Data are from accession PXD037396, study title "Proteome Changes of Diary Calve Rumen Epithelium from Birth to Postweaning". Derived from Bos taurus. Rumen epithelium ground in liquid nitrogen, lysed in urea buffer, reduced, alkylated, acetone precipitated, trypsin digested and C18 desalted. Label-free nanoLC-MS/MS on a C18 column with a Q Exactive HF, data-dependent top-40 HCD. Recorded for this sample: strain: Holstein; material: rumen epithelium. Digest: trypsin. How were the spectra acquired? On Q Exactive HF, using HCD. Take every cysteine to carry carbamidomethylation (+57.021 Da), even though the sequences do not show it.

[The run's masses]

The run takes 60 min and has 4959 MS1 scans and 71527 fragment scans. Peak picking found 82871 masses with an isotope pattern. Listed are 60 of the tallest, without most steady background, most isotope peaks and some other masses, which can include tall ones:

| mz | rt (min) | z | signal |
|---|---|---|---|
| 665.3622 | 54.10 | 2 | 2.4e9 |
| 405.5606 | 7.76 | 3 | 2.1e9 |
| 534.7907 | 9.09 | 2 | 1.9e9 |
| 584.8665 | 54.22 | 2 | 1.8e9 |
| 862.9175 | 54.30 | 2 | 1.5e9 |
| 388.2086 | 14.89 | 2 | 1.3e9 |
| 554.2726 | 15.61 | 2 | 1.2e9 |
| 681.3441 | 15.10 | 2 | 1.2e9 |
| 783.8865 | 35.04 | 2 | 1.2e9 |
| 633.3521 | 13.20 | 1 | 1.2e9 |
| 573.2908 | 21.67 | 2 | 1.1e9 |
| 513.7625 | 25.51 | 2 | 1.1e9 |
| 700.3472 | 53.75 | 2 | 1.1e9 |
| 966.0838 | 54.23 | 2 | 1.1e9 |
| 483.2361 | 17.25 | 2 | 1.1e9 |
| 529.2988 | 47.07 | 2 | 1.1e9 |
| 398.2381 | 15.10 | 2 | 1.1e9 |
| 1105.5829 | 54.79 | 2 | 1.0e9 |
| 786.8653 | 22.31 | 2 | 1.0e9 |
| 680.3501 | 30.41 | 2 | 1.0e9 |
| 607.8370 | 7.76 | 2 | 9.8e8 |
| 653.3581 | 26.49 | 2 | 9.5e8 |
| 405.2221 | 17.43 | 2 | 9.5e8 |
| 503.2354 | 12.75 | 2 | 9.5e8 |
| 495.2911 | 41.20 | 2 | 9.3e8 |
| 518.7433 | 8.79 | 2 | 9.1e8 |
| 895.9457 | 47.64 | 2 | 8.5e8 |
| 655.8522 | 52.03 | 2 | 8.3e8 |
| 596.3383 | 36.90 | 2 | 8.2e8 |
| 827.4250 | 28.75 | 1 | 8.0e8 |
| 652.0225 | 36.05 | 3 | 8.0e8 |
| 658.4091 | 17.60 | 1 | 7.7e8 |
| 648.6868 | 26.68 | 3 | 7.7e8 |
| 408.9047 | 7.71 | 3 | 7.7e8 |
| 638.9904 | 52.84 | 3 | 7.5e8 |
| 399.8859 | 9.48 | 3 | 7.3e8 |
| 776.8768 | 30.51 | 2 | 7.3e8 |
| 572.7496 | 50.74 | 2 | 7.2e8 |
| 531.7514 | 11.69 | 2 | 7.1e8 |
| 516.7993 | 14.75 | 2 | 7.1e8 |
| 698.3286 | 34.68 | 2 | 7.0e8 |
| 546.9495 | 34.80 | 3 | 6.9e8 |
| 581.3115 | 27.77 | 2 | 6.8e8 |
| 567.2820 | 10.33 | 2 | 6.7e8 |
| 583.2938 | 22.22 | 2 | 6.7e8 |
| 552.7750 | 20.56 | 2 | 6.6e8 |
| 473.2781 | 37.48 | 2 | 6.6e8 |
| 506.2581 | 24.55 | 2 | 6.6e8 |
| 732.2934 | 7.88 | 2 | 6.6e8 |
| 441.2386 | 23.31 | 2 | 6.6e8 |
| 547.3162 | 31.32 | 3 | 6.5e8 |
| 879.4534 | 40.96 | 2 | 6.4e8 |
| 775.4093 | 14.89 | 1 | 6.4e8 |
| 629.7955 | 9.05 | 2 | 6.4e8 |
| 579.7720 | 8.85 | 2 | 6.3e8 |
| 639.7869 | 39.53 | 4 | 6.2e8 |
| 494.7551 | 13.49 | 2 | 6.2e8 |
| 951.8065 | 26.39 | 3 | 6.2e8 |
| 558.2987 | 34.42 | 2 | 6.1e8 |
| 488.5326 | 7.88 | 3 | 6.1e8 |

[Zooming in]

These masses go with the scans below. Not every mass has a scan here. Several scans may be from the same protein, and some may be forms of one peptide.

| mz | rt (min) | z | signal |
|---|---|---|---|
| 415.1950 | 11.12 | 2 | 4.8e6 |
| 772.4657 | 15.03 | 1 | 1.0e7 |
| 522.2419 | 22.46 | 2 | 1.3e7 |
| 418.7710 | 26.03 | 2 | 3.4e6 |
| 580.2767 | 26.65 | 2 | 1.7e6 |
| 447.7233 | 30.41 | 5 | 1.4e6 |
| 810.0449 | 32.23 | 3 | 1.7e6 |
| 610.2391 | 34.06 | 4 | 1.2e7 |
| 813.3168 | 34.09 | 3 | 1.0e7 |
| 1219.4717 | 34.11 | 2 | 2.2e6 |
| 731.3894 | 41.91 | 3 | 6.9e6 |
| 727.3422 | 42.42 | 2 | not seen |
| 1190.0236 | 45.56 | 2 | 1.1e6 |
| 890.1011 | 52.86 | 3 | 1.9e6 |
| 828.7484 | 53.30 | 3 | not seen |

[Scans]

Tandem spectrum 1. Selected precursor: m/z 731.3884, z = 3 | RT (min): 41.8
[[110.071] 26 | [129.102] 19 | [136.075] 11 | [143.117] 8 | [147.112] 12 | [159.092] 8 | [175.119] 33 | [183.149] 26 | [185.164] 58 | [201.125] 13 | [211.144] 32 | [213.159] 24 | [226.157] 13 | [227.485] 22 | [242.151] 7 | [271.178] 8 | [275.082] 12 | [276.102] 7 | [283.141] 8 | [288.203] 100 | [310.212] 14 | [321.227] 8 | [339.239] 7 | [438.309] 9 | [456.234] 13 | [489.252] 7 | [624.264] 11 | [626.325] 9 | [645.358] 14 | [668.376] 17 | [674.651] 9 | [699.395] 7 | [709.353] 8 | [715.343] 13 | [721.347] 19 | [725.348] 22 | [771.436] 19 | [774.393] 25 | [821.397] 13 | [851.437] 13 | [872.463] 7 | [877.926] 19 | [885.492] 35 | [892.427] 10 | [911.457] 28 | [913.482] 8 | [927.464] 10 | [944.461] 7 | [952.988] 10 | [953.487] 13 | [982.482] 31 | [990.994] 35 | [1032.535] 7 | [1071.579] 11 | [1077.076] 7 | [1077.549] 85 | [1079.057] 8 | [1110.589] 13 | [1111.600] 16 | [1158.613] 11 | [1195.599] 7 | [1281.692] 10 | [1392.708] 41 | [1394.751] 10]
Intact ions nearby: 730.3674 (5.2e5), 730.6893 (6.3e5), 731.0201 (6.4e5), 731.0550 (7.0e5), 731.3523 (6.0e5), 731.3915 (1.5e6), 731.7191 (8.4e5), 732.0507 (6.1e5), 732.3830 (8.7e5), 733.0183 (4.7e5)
Ranking:
1) KPLVLCGDLN(+0.98)VAHEEIDLR (0.80)
Peaks accounted for: {"y1": 175.119, "y2": 288.203, "y5": 645.358, "y6": 774.393, "y7": 911.457, "y7++": 456.234, "y8": 982.482, "y14++": 821.397, "y15++": 877.926, "y16++": 927.464, "y18++": 1032.535, "b2": 226.157, "b3": 339.239, "b4": 438.309, "b10": 1111.600, "b12": 1281.692, "b17++": 952.988, "y2-NH3": 271.178, "b3-H2O": 321.227, "b4-NH3++": 211.144, "b17-NH3++": 944.461, "internal PLV": 310.212, "H immonium": 110.071, "b17++ isotope": 953.487}

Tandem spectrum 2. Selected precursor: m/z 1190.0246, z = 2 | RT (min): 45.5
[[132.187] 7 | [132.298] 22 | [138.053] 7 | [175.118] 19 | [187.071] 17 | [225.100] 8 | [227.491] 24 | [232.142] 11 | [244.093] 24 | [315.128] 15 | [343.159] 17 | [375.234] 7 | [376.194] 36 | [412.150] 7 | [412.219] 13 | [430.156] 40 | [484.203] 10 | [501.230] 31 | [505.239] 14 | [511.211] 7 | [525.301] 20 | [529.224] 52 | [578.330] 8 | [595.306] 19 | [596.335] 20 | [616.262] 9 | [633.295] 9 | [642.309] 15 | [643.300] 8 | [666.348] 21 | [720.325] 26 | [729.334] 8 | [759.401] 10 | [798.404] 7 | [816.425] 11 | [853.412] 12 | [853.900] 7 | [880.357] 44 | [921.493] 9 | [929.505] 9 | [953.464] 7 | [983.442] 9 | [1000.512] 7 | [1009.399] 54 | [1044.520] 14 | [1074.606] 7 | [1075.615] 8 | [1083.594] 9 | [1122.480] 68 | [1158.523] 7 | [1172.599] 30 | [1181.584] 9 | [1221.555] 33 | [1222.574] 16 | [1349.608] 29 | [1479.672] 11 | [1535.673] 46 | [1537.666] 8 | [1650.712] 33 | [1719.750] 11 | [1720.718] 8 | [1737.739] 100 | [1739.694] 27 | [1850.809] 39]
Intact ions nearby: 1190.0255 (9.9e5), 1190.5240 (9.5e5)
Ranking:
1) GEQDVISDGEQVLECSQEGSGR (0.99)
Peaks accounted for: {"y1": 175.118, "y2": 232.142, "y4": 376.194, "y5": 505.239, "y6": 633.295, "y7": 720.325, "y8": 880.357, "y9": 1009.399, "y10": 1122.480, "y11": 1221.555, "y12": 1349.608, "y14": 1535.673, "y15": 1650.712, "y16": 1737.739, "y17": 1850.809, "b2": 187.071, "b3": 315.128, "b4": 430.156, "b5": 529.224, "b6": 642.309, "b7": 729.334, "y6-NH3": 616.262, "y16-NH3": 1720.718, "b4-H2O": 412.150, "b5-H2O": 511.211, "a5": 501.230, "internal QD": 244.093, "internal QDV": 343.159}

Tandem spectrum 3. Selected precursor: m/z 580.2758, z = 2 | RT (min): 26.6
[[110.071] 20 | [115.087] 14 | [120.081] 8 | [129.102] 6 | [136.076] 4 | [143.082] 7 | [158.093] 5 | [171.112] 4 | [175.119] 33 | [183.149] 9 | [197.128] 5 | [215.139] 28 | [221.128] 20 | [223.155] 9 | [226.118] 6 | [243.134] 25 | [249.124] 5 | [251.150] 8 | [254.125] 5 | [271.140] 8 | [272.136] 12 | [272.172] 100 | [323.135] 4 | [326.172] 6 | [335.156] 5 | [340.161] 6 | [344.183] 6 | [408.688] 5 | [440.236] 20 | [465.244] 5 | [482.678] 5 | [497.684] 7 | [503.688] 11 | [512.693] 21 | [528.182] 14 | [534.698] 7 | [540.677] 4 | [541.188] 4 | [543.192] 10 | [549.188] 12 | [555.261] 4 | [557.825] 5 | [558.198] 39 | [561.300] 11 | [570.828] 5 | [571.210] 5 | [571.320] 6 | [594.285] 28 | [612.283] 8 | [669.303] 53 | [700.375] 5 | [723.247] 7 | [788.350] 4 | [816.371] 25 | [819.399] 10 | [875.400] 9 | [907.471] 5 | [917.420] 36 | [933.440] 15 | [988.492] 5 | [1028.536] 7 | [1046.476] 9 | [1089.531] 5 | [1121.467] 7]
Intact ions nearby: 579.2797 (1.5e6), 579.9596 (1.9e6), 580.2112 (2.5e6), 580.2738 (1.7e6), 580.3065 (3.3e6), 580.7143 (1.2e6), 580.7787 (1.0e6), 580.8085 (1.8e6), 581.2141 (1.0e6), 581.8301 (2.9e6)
Ranking:
1) LETFGGDGHAR (0.99)
Peaks accounted for: {"y1": 175.119, "y4": 440.236, "y5": 555.261, "y6": 612.283, "y7": 669.303, "y7++": 335.156, "y8": 816.371, "y8++": 408.688, "y9": 917.420, "y10": 1046.476, "b2": 243.134, "b3": 344.183, "y1-NH3": 158.093, "b3-H2O": 326.172, "a2": 215.139, "internal TF-CO": 221.128, "internal TF": 249.124, "H immonium": 110.071, "F immonium": 120.081}

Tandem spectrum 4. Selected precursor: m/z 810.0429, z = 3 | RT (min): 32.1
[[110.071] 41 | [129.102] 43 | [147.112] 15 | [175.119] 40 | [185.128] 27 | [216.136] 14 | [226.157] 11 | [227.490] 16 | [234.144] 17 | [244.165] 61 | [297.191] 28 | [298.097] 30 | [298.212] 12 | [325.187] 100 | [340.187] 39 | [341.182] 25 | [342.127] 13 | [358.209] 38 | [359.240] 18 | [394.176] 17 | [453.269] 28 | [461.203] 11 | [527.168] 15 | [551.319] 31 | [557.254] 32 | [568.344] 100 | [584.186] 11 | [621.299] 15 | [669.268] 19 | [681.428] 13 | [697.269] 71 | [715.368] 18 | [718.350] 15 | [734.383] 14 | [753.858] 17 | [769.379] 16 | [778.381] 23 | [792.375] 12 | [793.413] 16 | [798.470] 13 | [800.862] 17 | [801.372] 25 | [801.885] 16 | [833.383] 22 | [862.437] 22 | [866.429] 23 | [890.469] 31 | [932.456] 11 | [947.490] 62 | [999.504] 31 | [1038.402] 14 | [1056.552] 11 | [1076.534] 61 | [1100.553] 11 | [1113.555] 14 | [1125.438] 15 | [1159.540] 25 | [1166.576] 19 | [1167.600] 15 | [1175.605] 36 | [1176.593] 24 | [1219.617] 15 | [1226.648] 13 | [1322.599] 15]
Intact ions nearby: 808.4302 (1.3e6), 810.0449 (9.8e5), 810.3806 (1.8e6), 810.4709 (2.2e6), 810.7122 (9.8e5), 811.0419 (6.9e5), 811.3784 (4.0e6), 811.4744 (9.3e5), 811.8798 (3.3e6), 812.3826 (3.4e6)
Ranking:
1) HCNN(+0.98)GIPEDSKVEGPAFTDAIR (0.85)
2) HCN(+0.98)NGIPEDSKVEGPAFTDAIR (0.10)
Peaks accounted for under the best match: {"y1": 175.119, "y3": 359.240, "y7": 793.413, "y8": 890.469, "y9": 947.490, "y10": 1076.534, "y11": 1175.605, "y16++": 866.429, "b2": 298.097, "b4": 527.168, "b5": 584.186, "b6": 697.269, "b9": 1038.402, "b10": 1125.438, "internal IPE": 340.187, "internal PED": 342.127, "internal PEDSK": 557.254, "H immonium": 110.071}

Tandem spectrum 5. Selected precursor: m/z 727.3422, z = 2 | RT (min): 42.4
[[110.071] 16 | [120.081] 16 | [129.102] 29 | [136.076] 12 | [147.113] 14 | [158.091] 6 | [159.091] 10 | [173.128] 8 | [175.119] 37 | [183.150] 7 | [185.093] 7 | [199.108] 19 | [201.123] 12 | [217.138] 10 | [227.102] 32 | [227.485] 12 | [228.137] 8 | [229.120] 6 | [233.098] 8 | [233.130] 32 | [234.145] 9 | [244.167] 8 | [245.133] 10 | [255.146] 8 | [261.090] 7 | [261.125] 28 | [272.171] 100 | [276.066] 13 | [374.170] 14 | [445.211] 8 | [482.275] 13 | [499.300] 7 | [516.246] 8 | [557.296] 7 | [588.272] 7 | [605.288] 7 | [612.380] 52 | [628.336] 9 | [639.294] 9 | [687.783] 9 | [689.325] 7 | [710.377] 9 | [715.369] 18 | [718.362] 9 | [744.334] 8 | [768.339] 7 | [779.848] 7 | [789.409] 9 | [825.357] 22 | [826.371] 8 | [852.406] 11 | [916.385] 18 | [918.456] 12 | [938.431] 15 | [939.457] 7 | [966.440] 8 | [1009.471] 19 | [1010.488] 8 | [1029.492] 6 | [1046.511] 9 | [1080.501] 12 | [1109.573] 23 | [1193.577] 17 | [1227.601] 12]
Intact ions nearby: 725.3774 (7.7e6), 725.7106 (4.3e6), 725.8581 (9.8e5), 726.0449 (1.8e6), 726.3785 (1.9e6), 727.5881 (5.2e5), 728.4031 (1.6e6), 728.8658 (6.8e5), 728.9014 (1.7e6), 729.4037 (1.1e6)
Ranking:
1) PEFAALGESGSSSSK (0.99)
Peaks accounted for: {"y1": 147.113, "y2": 234.145, "y7": 639.294, "y8": 768.339, "y9": 825.357, "y10": 938.431, "y11": 1009.471, "y12": 1080.501, "y13": 1227.601, "b2": 227.102, "b3": 374.170, "b4": 445.211, "b5": 516.246, "y1-H2O": 129.102, "y13-H2O++": 605.288, "a2": 199.108, "F immonium": 120.081}

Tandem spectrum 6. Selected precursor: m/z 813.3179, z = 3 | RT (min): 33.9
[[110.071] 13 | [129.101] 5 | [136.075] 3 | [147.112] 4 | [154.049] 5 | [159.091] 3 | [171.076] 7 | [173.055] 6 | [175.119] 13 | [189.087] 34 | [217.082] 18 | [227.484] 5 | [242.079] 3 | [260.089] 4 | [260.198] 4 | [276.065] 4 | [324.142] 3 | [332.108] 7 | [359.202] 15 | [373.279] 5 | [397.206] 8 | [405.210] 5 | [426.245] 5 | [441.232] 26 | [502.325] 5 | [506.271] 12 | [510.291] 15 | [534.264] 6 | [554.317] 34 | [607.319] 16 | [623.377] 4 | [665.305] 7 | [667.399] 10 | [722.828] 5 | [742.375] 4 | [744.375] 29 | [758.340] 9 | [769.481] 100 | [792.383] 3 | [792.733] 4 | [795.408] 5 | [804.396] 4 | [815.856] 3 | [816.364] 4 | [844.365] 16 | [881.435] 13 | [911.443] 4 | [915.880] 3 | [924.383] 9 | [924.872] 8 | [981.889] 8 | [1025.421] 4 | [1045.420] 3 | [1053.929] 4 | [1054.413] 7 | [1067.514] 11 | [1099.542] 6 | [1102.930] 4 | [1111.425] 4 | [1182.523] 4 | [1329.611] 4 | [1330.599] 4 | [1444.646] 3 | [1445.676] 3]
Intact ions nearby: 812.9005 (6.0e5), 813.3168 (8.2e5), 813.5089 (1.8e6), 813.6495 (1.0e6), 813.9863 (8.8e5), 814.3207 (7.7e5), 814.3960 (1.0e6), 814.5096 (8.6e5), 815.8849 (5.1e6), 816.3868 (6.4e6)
Ranking:
1) SEDGSDCGDADFDWHHTFPSR (0.99)
Peaks accounted for: {"y1": 175.119, "y3": 359.202, "y4": 506.271, "y5": 607.319, "y6": 744.375, "y7": 881.435, "y8": 1067.514, "y8++": 534.264, "y9": 1182.523, "y10": 1329.611, "y10++": 665.305, "y11": 1444.646, "y11++": 722.828, "y12++": 758.340, "y13++": 815.856, "y14++": 844.365, "y15++": 924.383, "y16++": 981.889, "y17++": 1025.421, "y18++": 1053.929, "y19++": 1111.425, "b2": 217.082, "b3": 332.108, "y15-NH3++": 915.880, "y18-NH3++": 1045.420, "y19-NH3++": 1102.930, "a2": 189.087, "internal DG": 173.055, "internal DGS": 260.089, "internal DC": 276.065, "internal WH": 324.142, "H immonium": 110.071, "W immonium": 159.091, "y13++ isotope": 816.364}

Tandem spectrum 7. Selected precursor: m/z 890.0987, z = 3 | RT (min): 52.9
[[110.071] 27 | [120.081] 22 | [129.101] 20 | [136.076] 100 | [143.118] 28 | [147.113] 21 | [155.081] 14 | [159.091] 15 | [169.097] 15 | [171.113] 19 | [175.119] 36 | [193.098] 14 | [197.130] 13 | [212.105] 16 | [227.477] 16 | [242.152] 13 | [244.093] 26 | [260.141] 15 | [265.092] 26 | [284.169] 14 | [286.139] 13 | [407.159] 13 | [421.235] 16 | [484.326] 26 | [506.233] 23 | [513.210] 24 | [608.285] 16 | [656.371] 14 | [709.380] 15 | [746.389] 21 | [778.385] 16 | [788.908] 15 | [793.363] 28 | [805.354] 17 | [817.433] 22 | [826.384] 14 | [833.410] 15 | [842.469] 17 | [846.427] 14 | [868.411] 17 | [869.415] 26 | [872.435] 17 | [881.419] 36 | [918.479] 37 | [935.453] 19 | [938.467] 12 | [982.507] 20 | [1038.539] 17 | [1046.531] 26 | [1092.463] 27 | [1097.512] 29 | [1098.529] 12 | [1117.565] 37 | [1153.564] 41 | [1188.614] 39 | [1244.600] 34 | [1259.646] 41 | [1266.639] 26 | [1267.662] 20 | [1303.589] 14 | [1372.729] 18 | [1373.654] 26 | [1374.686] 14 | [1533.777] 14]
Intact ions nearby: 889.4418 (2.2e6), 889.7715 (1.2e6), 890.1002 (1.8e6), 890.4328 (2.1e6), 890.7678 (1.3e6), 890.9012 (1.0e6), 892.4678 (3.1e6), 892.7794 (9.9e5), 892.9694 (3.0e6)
Ranking:
1) TWPDHGVPSDPGGVLDFLEEVHHK (0.90)
Peaks accounted for: {"y1": 147.113, "y2": 284.169, "y3": 421.235, "y6": 778.385, "y8": 1038.539, "y9": 1153.564, "y10": 1266.639, "y14++": 788.908, "y15++": 846.427, "y17++": 938.467, "b7": 793.363, "b10": 1092.463, "b13": 1303.589, "y1-H2O": 129.101, "y16-NH3++": 881.419, "a2": 260.141, "internal PGG": 212.105, "internal PDHGV": 506.233, "H immonium": 110.071, "F immonium": 120.081, "W immonium": 159.091}

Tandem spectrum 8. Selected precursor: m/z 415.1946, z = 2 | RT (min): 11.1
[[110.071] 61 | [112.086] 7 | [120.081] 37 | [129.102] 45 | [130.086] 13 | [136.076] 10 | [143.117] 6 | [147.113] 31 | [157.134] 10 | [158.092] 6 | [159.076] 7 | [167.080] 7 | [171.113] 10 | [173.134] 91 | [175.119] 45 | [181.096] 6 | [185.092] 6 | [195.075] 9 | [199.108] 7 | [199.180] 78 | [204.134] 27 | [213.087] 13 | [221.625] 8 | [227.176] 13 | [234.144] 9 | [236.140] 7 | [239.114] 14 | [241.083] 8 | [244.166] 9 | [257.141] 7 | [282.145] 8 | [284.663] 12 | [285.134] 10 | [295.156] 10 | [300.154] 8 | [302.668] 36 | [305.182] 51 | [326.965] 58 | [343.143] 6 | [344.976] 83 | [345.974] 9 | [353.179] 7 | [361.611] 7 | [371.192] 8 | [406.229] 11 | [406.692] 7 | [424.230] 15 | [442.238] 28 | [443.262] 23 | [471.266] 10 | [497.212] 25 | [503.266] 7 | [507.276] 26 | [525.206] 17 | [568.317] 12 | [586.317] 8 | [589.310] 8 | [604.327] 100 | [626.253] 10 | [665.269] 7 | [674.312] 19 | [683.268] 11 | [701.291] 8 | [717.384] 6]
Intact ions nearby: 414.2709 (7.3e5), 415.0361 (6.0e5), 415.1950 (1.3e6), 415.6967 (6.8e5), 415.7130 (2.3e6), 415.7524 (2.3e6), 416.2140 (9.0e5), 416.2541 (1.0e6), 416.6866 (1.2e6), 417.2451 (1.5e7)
Ranking:
1) (-17.03)-QEFHTGK (0.99)
Peaks accounted for: {"y1": 147.113, "y2": 204.134, "y3": 305.182, "y4": 442.238, "y4++": 221.625, "y5": 589.310, "y5++": 295.156, "b2": 241.083, "b4": 525.206, "b5": 626.253, "b6": 683.268, "y1-H2O": 129.102, "y1-NH3": 130.086, "y4-H2O": 424.230, "b6-H2O": 665.269, "a2": 213.087, "a4": 497.212, "H immonium": 110.071, "F immonium": 120.081}

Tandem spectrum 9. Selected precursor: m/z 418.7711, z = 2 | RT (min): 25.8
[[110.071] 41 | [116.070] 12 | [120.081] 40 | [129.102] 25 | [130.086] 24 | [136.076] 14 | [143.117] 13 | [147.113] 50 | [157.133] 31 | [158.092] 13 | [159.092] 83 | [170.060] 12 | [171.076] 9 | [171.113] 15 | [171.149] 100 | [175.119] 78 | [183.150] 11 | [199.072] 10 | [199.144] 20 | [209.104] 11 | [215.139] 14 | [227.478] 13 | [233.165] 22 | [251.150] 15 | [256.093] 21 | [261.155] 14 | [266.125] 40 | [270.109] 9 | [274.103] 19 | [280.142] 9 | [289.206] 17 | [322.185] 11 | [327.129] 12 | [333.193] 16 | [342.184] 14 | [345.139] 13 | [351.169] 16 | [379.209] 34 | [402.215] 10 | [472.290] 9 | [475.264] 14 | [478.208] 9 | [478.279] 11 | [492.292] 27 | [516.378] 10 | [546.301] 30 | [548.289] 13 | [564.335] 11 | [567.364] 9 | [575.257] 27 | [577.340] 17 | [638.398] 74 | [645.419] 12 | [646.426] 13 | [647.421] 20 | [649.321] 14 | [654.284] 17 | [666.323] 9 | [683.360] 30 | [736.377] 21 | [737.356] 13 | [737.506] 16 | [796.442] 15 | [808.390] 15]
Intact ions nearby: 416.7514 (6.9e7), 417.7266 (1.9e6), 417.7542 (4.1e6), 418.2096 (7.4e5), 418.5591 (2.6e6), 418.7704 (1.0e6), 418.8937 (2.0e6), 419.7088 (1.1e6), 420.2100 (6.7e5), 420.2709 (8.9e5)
Ranking:
1) VVAGHLLK (0.95)
Peaks accounted for: {"y1": 147.113, "y5": 567.364, "y6": 638.398, "b2": 199.144, "b6": 577.340, "y1-H2O": 129.102, "y1-NH3": 130.086, "a2": 171.149, "internal AGH": 266.125, "internal AGHL": 379.209, "H immonium": 110.071}

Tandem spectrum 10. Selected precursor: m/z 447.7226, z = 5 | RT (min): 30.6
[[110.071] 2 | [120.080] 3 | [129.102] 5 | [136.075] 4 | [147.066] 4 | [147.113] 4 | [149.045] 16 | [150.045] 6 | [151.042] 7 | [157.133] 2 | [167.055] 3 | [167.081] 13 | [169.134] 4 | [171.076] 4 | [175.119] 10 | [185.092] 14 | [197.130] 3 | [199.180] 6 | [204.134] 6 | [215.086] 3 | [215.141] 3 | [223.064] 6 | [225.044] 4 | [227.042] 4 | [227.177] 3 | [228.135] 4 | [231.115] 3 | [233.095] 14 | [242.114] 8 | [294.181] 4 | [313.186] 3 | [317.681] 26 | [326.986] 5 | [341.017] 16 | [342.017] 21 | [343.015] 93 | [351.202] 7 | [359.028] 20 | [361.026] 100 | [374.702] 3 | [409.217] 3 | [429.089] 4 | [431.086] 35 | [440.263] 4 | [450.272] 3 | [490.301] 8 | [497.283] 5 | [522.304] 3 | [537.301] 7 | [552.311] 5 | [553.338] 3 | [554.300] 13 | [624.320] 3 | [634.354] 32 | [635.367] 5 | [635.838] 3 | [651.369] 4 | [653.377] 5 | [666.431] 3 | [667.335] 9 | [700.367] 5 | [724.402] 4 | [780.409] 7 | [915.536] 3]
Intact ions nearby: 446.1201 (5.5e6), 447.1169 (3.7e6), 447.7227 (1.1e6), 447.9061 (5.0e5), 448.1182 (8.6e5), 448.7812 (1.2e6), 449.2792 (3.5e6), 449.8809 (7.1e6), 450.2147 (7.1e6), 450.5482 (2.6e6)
Ranking: no reliable match

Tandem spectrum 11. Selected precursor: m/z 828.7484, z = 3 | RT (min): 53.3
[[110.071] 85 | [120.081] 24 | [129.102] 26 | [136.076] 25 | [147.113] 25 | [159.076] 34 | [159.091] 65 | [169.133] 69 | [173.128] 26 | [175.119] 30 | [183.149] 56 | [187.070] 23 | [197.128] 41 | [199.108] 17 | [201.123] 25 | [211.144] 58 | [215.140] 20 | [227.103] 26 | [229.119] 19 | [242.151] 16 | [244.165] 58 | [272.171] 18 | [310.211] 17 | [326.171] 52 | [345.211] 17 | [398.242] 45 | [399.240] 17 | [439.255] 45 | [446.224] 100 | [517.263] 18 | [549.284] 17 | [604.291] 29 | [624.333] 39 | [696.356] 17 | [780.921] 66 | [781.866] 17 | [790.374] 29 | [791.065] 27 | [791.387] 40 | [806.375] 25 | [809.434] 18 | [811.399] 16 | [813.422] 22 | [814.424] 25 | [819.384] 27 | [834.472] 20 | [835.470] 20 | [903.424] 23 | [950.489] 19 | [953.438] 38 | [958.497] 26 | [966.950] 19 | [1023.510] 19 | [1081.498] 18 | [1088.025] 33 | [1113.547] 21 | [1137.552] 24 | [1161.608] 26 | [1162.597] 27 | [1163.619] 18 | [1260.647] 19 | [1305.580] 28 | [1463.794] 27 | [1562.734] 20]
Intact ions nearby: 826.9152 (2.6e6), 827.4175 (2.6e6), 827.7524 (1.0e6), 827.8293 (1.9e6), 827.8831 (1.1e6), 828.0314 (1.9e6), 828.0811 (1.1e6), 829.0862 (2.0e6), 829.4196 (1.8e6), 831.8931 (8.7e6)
Ranking:
1) LPVELQELSGLSHQYWSAPSDK (0.99)
Peaks accounted for: {"y1": 147.113, "y4": 446.224, "y5": 517.263, "y6": 604.291, "y7": 790.374, "y8": 953.438, "y9": 1081.498, "y11": 1305.580, "y14": 1562.734, "y14++": 781.866, "y17++": 966.950, "y18++": 1023.510, "y19++": 1088.025, "y20++": 1137.552, "b2": 211.144, "b3": 310.211, "b4": 439.255, "b7": 809.434, "y1-H2O": 129.102, "a2": 183.149, "internal SA": 159.076, "internal PV-CO": 169.133, "internal LS-CO": 173.128, "internal PV": 197.128, "internal LS": 201.123, "internal VE": 229.119, "internal LQ": 242.151, "internal PVE": 326.171, "internal PVELQE": 696.356, "H immonium": 110.071, "Y immonium": 136.076, "W immonium": 159.091}

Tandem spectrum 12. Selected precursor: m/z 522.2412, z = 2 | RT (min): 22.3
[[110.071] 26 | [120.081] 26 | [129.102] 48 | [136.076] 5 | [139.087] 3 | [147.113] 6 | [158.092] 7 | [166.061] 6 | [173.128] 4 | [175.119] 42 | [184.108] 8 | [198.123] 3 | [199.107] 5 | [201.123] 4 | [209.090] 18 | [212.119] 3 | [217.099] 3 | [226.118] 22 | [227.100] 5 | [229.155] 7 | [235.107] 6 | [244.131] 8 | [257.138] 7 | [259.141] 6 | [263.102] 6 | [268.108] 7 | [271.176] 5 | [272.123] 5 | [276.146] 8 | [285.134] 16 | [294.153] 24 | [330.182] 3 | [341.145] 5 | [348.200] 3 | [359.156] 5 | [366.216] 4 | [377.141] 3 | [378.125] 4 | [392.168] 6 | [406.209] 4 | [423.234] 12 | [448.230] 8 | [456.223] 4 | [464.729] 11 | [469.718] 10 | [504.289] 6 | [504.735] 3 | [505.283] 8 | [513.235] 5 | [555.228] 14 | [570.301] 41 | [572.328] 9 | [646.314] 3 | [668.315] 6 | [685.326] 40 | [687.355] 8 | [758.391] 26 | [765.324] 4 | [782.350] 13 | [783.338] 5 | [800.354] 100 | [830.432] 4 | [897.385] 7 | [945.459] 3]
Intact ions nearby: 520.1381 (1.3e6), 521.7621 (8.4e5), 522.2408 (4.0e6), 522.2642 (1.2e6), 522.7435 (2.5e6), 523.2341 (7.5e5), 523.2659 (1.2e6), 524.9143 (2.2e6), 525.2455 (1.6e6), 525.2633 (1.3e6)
Ranking:
1) DKDDFFTR (0.99)
Peaks accounted for: {"y1": 175.119, "y3": 423.234, "y4": 570.301, "y5": 685.326, "y6": 800.354, "y7++": 464.729, "b2": 244.131, "b3": 359.156, "y1-NH3": 158.092, "y2-NH3": 259.141, "y3-NH3": 406.209, "y6-H2O": 782.350, "y6-NH3++": 392.168, "b2-H2O": 226.118, "b2-NH3": 227.100, "b3-H2O": 341.145, "prec-H2O++": 513.235, "internal DF-CO": 235.107, "internal DF": 263.102, "F immonium": 120.081}

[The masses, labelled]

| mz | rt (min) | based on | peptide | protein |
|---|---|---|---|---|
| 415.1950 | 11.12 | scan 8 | (-17.03)-QEFHTGK | FGA |
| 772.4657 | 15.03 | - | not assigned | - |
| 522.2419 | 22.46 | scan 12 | DKDDFFTR | FGA |
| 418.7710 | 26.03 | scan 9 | VVAGHLLK | ACADS |
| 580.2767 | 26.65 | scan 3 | LETFGGDGHAR | FGA |
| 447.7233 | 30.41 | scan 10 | not assigned | - |
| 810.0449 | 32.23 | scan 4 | HCNN(+0.98)GIPEDSKVEGPAFTDAIR (site uncertain) | NIBAN2 |
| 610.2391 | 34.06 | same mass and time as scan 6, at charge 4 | SEDGSDCGDADFDWHHTFPSR | FGA |
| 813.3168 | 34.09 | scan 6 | SEDGSDCGDADFDWHHTFPSR | FGA |
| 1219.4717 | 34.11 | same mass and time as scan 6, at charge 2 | SEDGSDCGDADFDWHHTFPSR | FGA |
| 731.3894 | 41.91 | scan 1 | KPLVLCGDLN(+0.98)VAHEEIDLR (uncertain) | APEX1, if the peptide is right |
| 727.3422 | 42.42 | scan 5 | PEFAALGESGSSSSK | FGA |
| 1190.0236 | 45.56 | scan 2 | GEQDVISDGEQVLECSQEGSGR | NAXD |
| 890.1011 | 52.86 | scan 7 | TWPDHGVPSDPGGVLDFLEEVHHK | PTPN11 |
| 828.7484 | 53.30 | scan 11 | LPVELQELSGLSHQYWSAPSDK | APEX1 |

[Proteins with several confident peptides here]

- Scans 3, 5, 6, 8 and 12: 5 peptides of Fibrinogen alpha chain (FGA, P02672). These scans cover residues 264-274, 420-426, 479-499, 509-516 and 529-543 of its 615 residues.